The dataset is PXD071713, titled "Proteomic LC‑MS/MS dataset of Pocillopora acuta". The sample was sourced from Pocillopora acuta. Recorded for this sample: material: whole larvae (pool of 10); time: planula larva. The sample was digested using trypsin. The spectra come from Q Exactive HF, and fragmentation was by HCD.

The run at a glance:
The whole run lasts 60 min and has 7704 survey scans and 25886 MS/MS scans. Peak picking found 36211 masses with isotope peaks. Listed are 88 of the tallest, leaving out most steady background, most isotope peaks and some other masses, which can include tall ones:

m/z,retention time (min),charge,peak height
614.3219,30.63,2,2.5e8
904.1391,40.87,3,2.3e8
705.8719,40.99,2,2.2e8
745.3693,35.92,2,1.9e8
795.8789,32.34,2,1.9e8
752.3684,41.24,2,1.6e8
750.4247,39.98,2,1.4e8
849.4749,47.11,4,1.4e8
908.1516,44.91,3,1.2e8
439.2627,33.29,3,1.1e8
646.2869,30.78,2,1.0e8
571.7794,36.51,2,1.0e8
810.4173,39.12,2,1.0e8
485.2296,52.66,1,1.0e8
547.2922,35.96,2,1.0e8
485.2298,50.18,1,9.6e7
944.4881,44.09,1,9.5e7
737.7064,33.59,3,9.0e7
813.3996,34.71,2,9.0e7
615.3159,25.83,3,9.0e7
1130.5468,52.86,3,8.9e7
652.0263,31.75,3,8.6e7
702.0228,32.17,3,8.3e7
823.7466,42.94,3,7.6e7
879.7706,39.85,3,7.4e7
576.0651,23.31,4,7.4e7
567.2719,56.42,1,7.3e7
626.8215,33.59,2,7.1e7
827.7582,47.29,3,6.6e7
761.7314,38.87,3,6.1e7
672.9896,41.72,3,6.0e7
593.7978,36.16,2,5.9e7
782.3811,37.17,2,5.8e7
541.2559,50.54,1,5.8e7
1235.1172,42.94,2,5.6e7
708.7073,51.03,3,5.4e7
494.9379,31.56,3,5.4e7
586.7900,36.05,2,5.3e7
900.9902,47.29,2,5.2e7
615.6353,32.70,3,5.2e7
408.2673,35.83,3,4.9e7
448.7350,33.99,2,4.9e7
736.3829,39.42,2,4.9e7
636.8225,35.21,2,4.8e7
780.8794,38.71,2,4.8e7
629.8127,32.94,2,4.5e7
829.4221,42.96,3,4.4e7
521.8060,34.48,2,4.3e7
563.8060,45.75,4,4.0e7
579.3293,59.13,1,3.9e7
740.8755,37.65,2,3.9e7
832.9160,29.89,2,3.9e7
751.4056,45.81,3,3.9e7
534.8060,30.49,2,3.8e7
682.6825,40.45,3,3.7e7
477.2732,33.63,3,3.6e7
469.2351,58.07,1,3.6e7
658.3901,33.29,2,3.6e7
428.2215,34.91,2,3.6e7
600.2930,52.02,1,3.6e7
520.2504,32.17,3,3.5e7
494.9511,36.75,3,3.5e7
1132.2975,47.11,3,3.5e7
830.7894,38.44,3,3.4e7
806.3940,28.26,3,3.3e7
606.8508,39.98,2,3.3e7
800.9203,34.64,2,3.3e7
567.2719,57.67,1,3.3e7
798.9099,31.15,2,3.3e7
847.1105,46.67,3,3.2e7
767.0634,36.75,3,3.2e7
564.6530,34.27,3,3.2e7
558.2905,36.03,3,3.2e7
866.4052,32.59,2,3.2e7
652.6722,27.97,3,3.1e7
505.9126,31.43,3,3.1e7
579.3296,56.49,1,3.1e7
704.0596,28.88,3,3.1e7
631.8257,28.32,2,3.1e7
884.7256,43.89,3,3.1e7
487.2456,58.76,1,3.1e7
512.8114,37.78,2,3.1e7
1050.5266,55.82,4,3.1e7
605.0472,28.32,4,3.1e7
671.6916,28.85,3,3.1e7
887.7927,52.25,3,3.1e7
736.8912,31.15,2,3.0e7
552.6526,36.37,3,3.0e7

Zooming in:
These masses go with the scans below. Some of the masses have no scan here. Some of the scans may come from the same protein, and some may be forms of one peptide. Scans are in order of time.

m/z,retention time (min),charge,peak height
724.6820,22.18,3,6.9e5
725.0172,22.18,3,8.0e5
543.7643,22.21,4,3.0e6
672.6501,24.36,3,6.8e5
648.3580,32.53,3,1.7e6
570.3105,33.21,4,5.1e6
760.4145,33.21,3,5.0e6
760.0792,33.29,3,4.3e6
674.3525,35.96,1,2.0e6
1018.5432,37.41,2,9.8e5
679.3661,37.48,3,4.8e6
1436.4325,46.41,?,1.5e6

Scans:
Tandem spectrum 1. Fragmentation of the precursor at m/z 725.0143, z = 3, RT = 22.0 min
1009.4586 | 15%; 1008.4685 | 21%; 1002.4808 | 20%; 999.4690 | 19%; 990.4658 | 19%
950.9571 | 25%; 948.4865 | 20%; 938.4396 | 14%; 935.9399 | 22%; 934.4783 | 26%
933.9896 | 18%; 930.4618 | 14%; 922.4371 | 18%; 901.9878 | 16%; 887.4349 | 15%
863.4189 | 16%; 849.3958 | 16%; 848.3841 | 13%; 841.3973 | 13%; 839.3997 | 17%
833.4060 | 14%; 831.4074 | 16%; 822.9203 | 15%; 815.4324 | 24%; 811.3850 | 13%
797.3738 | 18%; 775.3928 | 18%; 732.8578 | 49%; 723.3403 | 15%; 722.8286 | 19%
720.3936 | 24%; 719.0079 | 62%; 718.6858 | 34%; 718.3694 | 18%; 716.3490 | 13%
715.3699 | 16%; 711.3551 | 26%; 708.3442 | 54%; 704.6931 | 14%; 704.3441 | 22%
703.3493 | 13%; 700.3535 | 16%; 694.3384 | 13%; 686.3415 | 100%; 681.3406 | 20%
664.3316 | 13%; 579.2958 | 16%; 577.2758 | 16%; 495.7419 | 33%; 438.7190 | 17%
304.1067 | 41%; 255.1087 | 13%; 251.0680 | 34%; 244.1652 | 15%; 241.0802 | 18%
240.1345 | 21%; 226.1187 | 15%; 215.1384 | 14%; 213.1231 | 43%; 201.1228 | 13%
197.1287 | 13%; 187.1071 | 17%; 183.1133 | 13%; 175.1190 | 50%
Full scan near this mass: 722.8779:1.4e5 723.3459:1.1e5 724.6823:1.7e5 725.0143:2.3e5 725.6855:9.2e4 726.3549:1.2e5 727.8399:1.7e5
Proposed sequence: DRGLHEPANYYQAYYRR isolated at M+1
Confidence in the match: secure, 99%
From: Protein DD3-3 (pdam_00003549, A0A3M6V6G1, Pocillopora damicornis)
Peak labels: y1 = 175.1190, b2-NH3 = 255.1087, b8(2+) = 438.7190, b9(2+) = 495.7419, b10(2+) = 577.2758, b5 = 579.2958, y16(3+) = 686.3415, b6 = 708.3442, y5-NH3 = 711.3551, prec-H2O(3+) = 718.6858, prec-NH3(3+) = 719.0079, b12(2+) = 722.8286, y11(2+) = 732.8578, y12(2+) = 797.3738, y6-NH3 = 839.3997, y14(2+) = 922.4371, y15(2+) = 950.9571, b9 = 990.4658, b16(2+) = 999.4690, y7-NH3 = 1002.4808

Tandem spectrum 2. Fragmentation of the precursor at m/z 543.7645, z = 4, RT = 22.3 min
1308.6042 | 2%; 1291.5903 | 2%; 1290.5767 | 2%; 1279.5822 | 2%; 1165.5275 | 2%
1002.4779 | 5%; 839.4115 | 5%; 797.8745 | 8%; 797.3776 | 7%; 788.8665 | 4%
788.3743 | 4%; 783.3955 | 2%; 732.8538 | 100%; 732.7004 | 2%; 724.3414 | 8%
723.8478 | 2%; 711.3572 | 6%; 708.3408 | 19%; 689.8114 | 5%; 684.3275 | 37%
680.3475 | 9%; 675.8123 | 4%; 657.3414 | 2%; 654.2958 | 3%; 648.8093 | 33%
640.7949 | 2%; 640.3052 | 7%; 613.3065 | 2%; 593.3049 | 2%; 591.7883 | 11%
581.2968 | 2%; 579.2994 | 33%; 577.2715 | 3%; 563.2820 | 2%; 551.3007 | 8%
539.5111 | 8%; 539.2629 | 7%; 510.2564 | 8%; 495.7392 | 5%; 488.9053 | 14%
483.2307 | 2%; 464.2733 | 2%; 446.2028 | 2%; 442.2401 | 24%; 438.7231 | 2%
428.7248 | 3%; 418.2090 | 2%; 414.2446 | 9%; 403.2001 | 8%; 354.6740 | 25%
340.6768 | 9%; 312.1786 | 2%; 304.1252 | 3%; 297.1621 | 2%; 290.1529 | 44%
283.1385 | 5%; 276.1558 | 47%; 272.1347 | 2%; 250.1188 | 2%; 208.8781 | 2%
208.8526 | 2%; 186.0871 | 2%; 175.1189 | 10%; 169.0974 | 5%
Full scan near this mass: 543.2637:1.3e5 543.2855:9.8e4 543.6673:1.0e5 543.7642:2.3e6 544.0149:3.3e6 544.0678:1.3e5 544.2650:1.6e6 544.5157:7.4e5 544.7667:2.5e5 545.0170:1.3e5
Proposed sequence: DRGLHEPANYYQAYYRR
Confidence in the match: secure, 99%
From: Protein DD3-3 (pdam_00003549, A0A3M6V6G1, Pocillopora damicornis)
Peak labels: internal PA = 169.0974, y1 = 175.1189, internal AN = 186.0871, b2 = 272.1347, internal PAN = 283.1385, b5(2+) = 290.1529, b6(2+) = 354.6740, b7(2+) = 403.2001, a4 = 414.2446, y6(2+) = 428.7248, b8(2+) = 438.7231, b4 = 442.2401, internal PANY = 446.2028, internal RGLH = 464.2733, internal YYR = 483.2307, y11(3+) = 488.9053, b9(2+) = 495.7392, y7(2+) = 510.2564, prec-H2O(4+) = 539.2629, prec-NH3(4+) = 539.5111, a5 = 551.3007, b10(2+) = 577.2715, b5 = 579.2994, y8(2+) = 591.7883, y9(2+) = 648.8093, y4 = 657.3414, y10-NH3(2+) = 675.8123, a6 = 680.3475, y10(2+) = 684.3275, b6 = 708.3408, y5-NH3 = 711.3572, y11-NH3(2+) = 724.3414, y11(2+) = 732.8538, b7-NH3 = 788.3743, y12-NH3(2+) = 788.8665, y12(2+) = 797.3776, y12(2+) M+1 = 797.8745, y6-NH3 = 839.4115, y7-NH3 = 1002.4779, y9-NH3 = 1279.5822

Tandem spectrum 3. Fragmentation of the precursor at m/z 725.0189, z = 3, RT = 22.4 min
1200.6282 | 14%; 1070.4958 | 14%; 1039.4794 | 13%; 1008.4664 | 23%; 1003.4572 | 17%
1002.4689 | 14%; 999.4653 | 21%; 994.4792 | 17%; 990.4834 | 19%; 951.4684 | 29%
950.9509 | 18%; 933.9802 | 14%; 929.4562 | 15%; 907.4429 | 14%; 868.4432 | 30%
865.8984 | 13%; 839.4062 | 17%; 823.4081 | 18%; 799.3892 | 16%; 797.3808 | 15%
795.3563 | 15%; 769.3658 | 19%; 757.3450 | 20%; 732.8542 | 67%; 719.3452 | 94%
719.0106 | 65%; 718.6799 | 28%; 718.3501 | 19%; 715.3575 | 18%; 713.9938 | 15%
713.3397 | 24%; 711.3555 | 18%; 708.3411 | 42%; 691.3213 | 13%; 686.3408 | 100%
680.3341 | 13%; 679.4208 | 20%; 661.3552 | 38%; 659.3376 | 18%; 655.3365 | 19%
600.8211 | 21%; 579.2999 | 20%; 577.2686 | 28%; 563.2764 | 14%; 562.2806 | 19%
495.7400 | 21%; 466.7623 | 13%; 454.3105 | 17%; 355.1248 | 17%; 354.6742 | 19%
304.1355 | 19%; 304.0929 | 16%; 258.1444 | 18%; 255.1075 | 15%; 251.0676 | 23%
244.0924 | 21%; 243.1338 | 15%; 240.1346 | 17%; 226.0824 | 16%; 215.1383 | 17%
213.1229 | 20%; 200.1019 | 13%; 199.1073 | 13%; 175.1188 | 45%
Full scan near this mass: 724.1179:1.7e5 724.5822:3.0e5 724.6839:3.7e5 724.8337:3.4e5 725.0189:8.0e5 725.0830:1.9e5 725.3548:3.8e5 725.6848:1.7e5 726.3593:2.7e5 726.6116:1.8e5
Proposed sequence: DRGLHEPANYYQAYYRR isolated at M+1
Confidence in the match: probable, 90%
From: Protein DD3-3 (pdam_00003549, A0A3M6V6G1, Pocillopora damicornis)
Peak labels: y1 = 175.1188, b2-NH3 = 255.1075, b6(2+) = 354.6742, b9(2+) = 495.7400, b10(2+) = 577.2686, b5 = 579.2999, y16(3+) = 686.3408, b6-NH3 = 691.3213, b6 = 708.3411, y5-NH3 = 711.3555, prec-H2O(3+) = 718.6799, prec-NH3(3+) = 719.0106, prec-NH3(3+) M+1 = 719.3452, y11(2+) = 732.8542, y12(2+) = 797.3808, y13(2+) = 865.8984, y15(2+) = 950.9509, b16(2+) = 999.4653, y7-NH3 = 1002.4689

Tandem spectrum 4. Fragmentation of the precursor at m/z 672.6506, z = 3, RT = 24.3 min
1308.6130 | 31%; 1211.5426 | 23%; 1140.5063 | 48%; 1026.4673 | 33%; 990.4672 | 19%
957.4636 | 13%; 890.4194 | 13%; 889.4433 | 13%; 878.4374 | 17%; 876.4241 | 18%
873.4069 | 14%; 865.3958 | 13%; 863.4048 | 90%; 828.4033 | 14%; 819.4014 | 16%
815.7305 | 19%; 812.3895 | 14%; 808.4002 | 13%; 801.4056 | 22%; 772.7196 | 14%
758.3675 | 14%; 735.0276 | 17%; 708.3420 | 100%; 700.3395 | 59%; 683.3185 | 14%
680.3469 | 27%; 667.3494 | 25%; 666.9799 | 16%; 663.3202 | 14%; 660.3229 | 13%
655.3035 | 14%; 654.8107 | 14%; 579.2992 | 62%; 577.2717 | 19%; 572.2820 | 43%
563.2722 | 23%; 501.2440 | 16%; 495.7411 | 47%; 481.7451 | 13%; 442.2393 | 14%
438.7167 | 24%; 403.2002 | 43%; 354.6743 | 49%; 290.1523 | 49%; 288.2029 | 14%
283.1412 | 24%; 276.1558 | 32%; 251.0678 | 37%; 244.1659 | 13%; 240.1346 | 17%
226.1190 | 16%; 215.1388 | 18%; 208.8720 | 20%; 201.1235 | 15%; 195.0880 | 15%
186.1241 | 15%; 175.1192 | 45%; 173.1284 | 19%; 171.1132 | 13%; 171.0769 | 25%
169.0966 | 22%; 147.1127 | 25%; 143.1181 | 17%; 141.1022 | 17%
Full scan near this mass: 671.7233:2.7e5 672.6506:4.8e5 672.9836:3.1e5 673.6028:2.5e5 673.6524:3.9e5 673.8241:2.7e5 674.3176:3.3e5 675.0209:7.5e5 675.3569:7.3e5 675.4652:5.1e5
Against scan 2, the neutral mass is about 156.10 Da lighter. The peaks in common include scan 2's b5(2+), b6, b6(2+), b7(2+), b8(2+), b9(2+), b10(2+) and y1. Shifted by that mass, divided by the ion's charge: that scan's y4 to 501.2440 (y3 here), y11(2+) to 654.8107 (y10(2+) here).
Proposed sequence: DRGLHEPANYYQAYYR
Confidence in the match: secure, 99%
From: Protein DD3-3 (pdam_00003549, A0A3M6V6G1, Pocillopora damicornis)
Peak labels: internal PA-CO = 141.1022, internal GL-CO = 143.1181, internal PA = 169.0966, internal GL = 171.1132, y1 = 175.1192, internal PAN = 283.1412, b5(2+) = 290.1523, b6(2+) = 354.6743, b7(2+) = 403.2002, b8(2+) = 438.7167, b4 = 442.2393, b9(2+) = 495.7411, y3 = 501.2440, y4 = 572.2820, b10(2+) = 577.2717, b5 = 579.2992, y10(2+) = 654.8107, prec-NH3(3+) = 666.9799, a6 = 680.3469, y5-NH3 = 683.3185, y5 = 700.3395, b6 = 708.3420, y6 = 863.4048, b8 = 876.4241, b9 = 990.4672, y7 = 1026.4673, y8 = 1140.5063, y9 = 1211.5426, y10 = 1308.6130

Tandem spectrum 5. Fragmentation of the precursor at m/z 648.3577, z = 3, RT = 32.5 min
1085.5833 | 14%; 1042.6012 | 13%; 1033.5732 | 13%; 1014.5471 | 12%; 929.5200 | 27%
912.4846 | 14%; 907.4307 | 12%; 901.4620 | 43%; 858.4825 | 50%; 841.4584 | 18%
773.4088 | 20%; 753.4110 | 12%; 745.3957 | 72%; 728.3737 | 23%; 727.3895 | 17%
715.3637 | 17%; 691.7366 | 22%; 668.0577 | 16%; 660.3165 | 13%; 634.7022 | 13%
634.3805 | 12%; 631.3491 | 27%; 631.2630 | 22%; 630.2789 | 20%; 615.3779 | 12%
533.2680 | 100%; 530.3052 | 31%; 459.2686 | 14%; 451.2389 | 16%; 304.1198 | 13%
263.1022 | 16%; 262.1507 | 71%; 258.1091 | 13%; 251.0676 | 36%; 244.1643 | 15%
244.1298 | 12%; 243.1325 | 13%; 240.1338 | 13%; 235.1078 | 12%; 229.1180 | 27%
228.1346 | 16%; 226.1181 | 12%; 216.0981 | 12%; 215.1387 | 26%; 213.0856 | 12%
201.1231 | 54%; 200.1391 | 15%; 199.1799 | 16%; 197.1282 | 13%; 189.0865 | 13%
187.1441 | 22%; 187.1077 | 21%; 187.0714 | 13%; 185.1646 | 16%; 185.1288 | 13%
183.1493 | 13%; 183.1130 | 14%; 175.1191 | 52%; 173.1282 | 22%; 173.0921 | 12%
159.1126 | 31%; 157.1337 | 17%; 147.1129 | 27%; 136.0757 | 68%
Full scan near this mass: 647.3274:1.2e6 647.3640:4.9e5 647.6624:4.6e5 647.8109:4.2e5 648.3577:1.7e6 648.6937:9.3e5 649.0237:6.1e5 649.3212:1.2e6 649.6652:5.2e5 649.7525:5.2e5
Proposed sequence: SVDKTELQLALNTAQVGR
Confidence in the match: secure, 99%
From: a variant or close relative of Protein DD3-3 (pdam_00003549, A0A3M6V6G1, Pocillopora damicornis)
Peak labels: a2 = 159.1126, y1 = 175.1191, b2 = 187.1077, b8(2+) = 451.2389, y4 = 459.2686, y5 = 530.3052, y6 = 631.3491, b6 = 660.3165, y7-H2O = 727.3895, y7-NH3 = 728.3737, y7 = 745.3957, b7 = 773.4088, y8-NH3 = 841.4584, y8 = 858.4825, b8 = 901.4620, y9-NH3 = 912.4846, y9 = 929.5200, b9 = 1014.5471, y10 = 1042.6012, b10 = 1085.5833

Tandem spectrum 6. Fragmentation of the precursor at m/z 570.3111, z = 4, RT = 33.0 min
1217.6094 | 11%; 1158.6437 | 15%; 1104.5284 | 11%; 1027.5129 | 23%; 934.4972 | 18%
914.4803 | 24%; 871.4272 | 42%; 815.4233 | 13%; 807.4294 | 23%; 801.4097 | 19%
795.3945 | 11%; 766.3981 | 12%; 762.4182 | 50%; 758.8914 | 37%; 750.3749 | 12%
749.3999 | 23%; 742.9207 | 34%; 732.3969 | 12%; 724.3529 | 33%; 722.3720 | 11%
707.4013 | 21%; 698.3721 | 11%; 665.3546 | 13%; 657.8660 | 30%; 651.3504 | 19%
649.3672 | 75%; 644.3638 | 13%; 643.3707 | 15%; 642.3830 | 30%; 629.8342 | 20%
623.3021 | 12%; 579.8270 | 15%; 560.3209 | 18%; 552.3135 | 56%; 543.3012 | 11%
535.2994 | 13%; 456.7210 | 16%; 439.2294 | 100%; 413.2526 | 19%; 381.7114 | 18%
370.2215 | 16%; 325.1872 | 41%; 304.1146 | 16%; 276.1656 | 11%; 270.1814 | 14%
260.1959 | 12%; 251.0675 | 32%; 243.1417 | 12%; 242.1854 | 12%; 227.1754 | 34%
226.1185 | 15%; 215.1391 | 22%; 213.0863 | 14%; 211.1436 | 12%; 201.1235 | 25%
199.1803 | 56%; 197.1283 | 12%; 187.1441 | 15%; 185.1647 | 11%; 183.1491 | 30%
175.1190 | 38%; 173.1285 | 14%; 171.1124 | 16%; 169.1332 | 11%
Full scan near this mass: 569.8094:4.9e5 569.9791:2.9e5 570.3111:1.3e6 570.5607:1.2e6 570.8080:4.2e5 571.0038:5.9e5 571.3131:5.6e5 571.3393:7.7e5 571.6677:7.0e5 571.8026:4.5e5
Proposed sequence: NKGLFTADQQLKGDLPIYTR
Confidence in the match: secure, 99%
From: a variant or close relative of Protein DD3-3 (pdam_00003549, A0A3M6V6G1, Pocillopora damicornis)
Peak labels: y1 = 175.1190, b2-NH3 = 226.1185, b2 = 243.1417, y2 = 276.1656, y5(2+) = 325.1872, b4 = 413.2526, y3 = 439.2294, y4 = 552.3135, b5 = 560.3209, y10-NH3(2+) = 579.8270, y11-H2O(2+) = 643.3707, y5 = 649.3672, y12-H2O(2+) = 707.4013, b7 = 732.3969, b14-NH3(2+) = 750.3749, b14(2+) = 758.8914, y8 = 934.4972, y10-NH3 = 1158.6437

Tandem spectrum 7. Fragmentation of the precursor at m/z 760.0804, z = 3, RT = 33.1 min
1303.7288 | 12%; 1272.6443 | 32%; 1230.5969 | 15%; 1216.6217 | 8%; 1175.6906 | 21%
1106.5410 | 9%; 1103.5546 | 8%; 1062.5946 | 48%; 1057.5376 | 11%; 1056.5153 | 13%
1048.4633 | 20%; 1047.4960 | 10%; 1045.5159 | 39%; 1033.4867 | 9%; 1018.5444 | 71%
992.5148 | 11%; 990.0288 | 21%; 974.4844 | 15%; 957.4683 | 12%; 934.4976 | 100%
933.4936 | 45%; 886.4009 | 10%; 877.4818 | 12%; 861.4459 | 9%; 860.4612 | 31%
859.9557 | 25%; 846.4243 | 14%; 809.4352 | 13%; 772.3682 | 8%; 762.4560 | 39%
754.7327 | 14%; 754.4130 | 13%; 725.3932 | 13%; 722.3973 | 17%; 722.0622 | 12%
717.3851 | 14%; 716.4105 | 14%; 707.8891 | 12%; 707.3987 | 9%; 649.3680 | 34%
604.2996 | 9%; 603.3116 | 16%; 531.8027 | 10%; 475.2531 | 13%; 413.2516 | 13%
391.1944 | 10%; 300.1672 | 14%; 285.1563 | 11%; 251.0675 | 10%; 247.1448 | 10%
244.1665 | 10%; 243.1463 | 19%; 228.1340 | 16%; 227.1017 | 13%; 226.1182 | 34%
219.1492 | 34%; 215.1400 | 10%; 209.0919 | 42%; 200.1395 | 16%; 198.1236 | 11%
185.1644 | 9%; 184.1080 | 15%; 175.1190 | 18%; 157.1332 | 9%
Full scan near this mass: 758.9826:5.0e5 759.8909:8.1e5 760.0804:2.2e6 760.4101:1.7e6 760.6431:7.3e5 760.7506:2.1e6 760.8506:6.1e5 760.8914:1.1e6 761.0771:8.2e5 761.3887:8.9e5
The same neutral mass as scan 6, at another charge and at about the same time. Shared peaks include scan 6's b2, b4, y1, y5 and y8.
Proposed sequence: NKGLFTADQQLKGDLPIYTR
Confidence in the match: secure, 99%
From: a variant or close relative of Protein DD3-3 (pdam_00003549, A0A3M6V6G1, Pocillopora damicornis)
Peak labels: y1 = 175.1190, b4-H2O(2+) = 198.1236, b2-NH3 = 226.1182, b2 = 243.1463, b3 = 300.1672, b4 = 413.2516, internal PIYT = 475.2531, y9(2+) = 531.8027, y5 = 649.3680, y12-H2O(2+) = 707.3987, y12-NH3(2+) = 707.8891, y12(2+) = 716.4105, y19(3+) = 722.0622, y19(3+) M+1 = 722.3973, prec-NH3(3+) = 754.4130, y6 = 762.4560, y14(2+) = 809.4352, y15(2+) = 859.9557, y7-NH3 = 860.4612, y7 = 877.4818, y16(2+) = 933.4936, y8 = 934.4976, b9-H2O = 957.4683, y17(2+) = 990.0288, y18(2+) = 1018.5444, y9 = 1062.5946, b10 = 1103.5546, y10 = 1175.6906, b11 = 1216.6217, y11 = 1303.7288

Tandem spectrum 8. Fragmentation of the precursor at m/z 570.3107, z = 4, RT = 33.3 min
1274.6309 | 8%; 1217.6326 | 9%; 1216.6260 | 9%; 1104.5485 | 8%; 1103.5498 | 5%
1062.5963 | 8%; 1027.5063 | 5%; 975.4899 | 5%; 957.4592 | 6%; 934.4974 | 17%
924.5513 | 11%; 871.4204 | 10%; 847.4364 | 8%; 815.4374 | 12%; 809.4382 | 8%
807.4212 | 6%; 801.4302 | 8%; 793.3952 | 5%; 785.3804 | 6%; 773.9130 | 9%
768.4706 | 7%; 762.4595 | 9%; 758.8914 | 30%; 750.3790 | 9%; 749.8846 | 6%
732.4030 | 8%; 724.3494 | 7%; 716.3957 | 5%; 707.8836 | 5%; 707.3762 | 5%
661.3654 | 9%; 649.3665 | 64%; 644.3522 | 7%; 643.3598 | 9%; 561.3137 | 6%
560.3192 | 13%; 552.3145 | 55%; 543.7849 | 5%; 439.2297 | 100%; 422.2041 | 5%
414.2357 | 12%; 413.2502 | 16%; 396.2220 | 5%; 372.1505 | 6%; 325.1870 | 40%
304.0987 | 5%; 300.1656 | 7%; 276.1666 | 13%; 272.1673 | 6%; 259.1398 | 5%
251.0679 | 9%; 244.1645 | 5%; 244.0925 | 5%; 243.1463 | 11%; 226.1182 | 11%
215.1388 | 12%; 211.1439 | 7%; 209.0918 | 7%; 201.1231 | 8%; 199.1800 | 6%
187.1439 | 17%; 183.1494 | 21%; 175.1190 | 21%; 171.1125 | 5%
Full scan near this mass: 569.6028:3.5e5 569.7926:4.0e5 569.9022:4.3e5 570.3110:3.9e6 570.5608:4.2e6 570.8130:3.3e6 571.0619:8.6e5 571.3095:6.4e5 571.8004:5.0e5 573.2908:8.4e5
Same precursor as scan 6 and at about the same time. Shared peaks include scan 6's b14(2+), y1, y2, y3, y4, y5, y5(2+) and y8.
Proposed sequence: NKGLFTADQQLKGDLPIYTR
Confidence in the match: secure, 99%
From: a variant or close relative of Protein DD3-3 (pdam_00003549, A0A3M6V6G1, Pocillopora damicornis)
Peak labels: internal GL = 171.1125, y1 = 175.1190, internal LP-CO = 183.1494, internal LP = 211.1439, b2-NH3 = 226.1182, b2 = 243.1463, internal DQ = 244.0925, y2-NH3 = 259.1398, a3 = 272.1673, y2 = 276.1666, b3 = 300.1656, y5(2+) = 325.1870, internal DQQ = 372.1505, b4-NH3 = 396.2220, b4 = 413.2502, internal LKGD = 414.2357, y3-NH3 = 422.2041, y3 = 439.2297, y4 = 552.3145, b5 = 560.3192, b6-H2O = 643.3598, y5 = 649.3665, b6 = 661.3654, y12-NH3(2+) = 707.8836, y12(2+) = 716.3957, b7 = 732.4030, b14-H2O(2+) = 749.8846, b14-NH3(2+) = 750.3790, b14(2+) = 758.8914, y6 = 762.4595, y13(2+) = 773.9130, y14(2+) = 809.4382, b15(2+) = 815.4374, b8 = 847.4364, y8 = 934.4974, b9 = 975.4899, y9 = 1062.5963, b10 = 1103.5498, b11 = 1216.6260, b11 M+1 = 1217.6326

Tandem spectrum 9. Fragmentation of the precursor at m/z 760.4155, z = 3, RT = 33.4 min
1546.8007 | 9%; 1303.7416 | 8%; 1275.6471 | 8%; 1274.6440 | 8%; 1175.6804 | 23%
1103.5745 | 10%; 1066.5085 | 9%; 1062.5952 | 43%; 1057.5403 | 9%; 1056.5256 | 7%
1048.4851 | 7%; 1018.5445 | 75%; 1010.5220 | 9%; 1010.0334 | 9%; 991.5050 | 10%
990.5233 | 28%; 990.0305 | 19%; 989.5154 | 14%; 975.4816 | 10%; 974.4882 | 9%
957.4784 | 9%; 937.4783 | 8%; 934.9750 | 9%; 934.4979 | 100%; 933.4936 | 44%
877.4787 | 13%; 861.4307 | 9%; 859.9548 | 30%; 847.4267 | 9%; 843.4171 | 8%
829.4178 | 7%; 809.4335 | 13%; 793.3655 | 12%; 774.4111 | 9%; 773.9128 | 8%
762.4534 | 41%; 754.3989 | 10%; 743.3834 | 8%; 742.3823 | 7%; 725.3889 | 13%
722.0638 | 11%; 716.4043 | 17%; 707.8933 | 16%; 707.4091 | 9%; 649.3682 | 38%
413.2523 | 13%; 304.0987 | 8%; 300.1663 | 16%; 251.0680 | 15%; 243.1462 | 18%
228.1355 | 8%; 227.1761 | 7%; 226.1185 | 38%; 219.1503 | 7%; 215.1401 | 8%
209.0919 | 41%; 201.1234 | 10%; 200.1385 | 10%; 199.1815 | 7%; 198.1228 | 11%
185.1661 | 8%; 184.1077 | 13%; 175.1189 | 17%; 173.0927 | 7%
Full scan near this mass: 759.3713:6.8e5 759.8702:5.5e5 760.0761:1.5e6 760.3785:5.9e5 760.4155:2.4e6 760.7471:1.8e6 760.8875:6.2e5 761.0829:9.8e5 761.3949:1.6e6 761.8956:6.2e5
Proposed sequence: NKGLFTADQQLKGDLPIYTR isolated at M+1
Confidence in the match: secure, 99%
From: a variant or close relative of Protein DD3-3 (pdam_00003549, A0A3M6V6G1, Pocillopora damicornis)
Peak labels: internal TA = 173.0927, y1 = 175.1189, b4-H2O(2+) = 198.1228, b2-NH3 = 226.1185, b2 = 243.1462, b3 = 300.1663, b4 = 413.2523, y5 = 649.3682, y12-H2O(2+) = 707.4091, y12-NH3(2+) = 707.8933, y12(2+) = 716.4043, y19(3+) = 722.0638, prec-NH3(3+) = 754.3989, y6 = 762.4534, y13(2+) = 773.9128, y13(2+) M+1 = 774.4111, y14(2+) = 809.4335, b8-H2O = 829.4178, b8 = 847.4267, y15(2+) = 859.9548, y7 = 877.4787, y16(2+) = 933.4936, y8 = 934.4979, b9-H2O = 957.4784, b9 = 975.4816, y17(2+) = 990.0305, y17(2+) M+1 = 990.5233, y18-NH3(2+) = 1010.0334, y18(2+) = 1018.5445, y9 = 1062.5952, y10 = 1175.6804, y11 = 1303.7416, y13 = 1546.8007

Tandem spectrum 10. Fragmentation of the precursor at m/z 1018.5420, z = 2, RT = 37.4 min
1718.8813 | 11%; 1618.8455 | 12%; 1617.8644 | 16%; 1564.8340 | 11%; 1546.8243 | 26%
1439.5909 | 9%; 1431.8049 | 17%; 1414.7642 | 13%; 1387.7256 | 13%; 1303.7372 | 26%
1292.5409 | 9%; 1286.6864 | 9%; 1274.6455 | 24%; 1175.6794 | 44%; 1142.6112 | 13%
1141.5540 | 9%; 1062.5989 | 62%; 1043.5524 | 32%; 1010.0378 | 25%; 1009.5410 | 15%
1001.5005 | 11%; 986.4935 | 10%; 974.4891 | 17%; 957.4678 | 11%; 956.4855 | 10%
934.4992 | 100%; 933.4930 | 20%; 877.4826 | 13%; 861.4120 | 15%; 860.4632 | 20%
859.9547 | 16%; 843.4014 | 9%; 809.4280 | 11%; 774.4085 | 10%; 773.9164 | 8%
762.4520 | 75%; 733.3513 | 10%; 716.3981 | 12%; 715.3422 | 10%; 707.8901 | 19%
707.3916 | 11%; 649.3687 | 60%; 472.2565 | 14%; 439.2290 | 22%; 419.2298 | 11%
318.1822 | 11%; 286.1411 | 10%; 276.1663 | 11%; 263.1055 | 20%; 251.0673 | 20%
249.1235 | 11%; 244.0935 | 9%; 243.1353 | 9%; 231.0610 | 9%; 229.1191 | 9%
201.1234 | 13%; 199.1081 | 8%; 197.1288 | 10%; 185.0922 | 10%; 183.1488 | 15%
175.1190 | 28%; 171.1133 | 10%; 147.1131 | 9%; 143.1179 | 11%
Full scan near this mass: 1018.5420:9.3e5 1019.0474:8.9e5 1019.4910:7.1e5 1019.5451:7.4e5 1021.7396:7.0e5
Relative to scan 8, the neutral mass is about 242.14 Da lighter. Recurring here: that scan's y3, y5, y6, y8, y9, y12(2+), y13(2+) and y14(2+). Moved by the same mass: that scan's b5 to 318.1822 (b3 here), b6 to 419.2298 (b4 here), b9 to 733.3513 (b7 here), b10 to 861.4120 (b8 here), b11 to 974.4891 (b9 here).
Proposed sequence: GLFTADQQLKGDLPIYTR
Confidence in the match: secure, 99%
From: a variant or close relative of Protein DD3-3 (pdam_00003549, A0A3M6V6G1, Pocillopora damicornis)
Peak labels: a2 = 143.1179, b2 = 171.1133, y1 = 175.1190, internal DL-CO = 201.1234, internal DL = 229.1191, internal DQ = 244.0935, internal FT = 249.1235, y2 = 276.1663, internal GDL = 286.1411, b3 = 318.1822, b4 = 419.2298, y3 = 439.2290, b5-H2O = 472.2565, y5 = 649.3687, y12-H2O(2+) = 707.3916, y12-NH3(2+) = 707.8901, b7-H2O = 715.3422, y12(2+) = 716.3981, b7 = 733.3513, y6 = 762.4520, y13(2+) = 773.9164, y14(2+) = 809.4280, b8-H2O = 843.4014, y15(2+) = 859.9547, y15(2+) M+1 = 860.4632, b8 = 861.4120, y7 = 877.4826, y16(2+) = 933.4930, y8 = 934.4992, b9-H2O = 956.4855, b9-NH3 = 957.4678, b9 = 974.4891, prec-H2O(2+) = 1009.5410, prec-NH3(2+) = 1010.0378, y9 = 1062.5989, y10 = 1175.6794, b12 = 1274.6455, y11 = 1303.7372, b13 = 1387.7256, y12-NH3 = 1414.7642, y12 = 1431.8049, y13 = 1546.8243, y14 = 1617.8644

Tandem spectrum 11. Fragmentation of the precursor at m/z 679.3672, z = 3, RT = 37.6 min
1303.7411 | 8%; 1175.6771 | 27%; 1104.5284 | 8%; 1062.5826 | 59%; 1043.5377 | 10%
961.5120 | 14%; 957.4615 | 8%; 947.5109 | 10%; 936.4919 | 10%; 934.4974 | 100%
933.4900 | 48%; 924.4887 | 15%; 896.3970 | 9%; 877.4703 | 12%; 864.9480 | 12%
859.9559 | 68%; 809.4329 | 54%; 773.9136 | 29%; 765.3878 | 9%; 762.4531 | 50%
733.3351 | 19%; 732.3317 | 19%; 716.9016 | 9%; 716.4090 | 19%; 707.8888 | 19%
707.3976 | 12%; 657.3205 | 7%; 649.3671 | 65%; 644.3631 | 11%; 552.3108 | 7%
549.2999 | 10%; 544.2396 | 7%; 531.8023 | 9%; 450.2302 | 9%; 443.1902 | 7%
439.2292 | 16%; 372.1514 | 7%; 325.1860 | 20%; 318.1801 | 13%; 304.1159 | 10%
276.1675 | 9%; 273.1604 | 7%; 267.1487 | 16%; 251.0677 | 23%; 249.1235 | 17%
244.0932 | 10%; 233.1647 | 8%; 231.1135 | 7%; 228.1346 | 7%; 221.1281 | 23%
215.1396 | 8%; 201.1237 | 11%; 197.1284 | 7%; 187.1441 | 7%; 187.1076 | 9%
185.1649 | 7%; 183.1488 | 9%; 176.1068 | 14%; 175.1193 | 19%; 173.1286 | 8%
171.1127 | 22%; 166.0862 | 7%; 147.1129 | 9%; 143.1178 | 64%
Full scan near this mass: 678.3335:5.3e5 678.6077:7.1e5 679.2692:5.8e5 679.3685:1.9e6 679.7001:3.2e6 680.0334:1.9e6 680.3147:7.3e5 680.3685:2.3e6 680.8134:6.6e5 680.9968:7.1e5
The same neutral mass as scan 10, at another charge and at about the same time. Recurring here: that scan's y9, y10, y11, y12(2+), y13(2+), y14(2+), y15(2+) and y16(2+).
Proposed sequence: GLFTADQQLKGDLPIYTR
Confidence in the match: secure, 99%
From: a variant or close relative of Protein DD3-3 (pdam_00003549, A0A3M6V6G1, Pocillopora damicornis)
Peak labels: a2 = 143.1178, b2 = 171.1127, y1 = 175.1193, internal FT-CO = 221.1281, internal FT-H2O = 231.1135, internal DQ = 244.0932, internal FT = 249.1235, y2 = 276.1675, b3 = 318.1801, y5(2+) = 325.1860, internal DQQ = 372.1514, y3 = 439.2292, internal ADQQ = 443.1902, y9(2+) = 531.8023, y4 = 552.3108, y5 = 649.3671, y12-H2O(2+) = 707.3976, y12-NH3(2+) = 707.8888, y12(2+) = 716.4090, y6 = 762.4531, y13(2+) = 773.9136, y14(2+) = 809.4329, y15(2+) = 859.9559, y7 = 877.4703, y16-H2O(2+) = 924.4887, y16(2+) = 933.4900, y8 = 934.4974, b9-NH3 = 957.4615, y9 = 1062.5826, y10 = 1175.6771, y11 = 1303.7411

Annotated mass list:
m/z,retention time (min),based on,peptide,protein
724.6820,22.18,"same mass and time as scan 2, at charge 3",DRGLHEPANYYQAYYRR,Protein DD3-3 (A0A3M6V6G1)
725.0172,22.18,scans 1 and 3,DRGLHEPANYYQAYYRR isolated at M+1,Protein DD3-3 (A0A3M6V6G1)
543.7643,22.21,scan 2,DRGLHEPANYYQAYYRR,Protein DD3-3 (A0A3M6V6G1)
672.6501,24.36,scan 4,DRGLHEPANYYQAYYR,Protein DD3-3 (A0A3M6V6G1)
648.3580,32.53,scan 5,SVDKTELQLALNTAQVGR,a variant or close relative of Protein DD3-3 (A0A3M6V6G1)
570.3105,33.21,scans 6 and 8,NKGLFTADQQLKGDLPIYTR,a variant or close relative of Protein DD3-3 (A0A3M6V6G1)
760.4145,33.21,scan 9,NKGLFTADQQLKGDLPIYTR isolated at M+1,a variant or close relative of Protein DD3-3 (A0A3M6V6G1)
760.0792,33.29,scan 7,NKGLFTADQQLKGDLPIYTR,a variant or close relative of Protein DD3-3 (A0A3M6V6G1)
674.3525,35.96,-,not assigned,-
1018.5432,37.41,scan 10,GLFTADQQLKGDLPIYTR,a variant or close relative of Protein DD3-3 (A0A3M6V6G1)
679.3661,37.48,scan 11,GLFTADQQLKGDLPIYTR,a variant or close relative of Protein DD3-3 (A0A3M6V6G1)
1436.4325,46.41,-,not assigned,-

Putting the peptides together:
- Scans 1, 2, 3, 4, 5, 6, 7, 8, 9, 10 and 11: 5 peptides of Protein DD3-3 (pdam_00003549, A0A3M6V6G1, Pocillopora damicornis) or of its close relatives.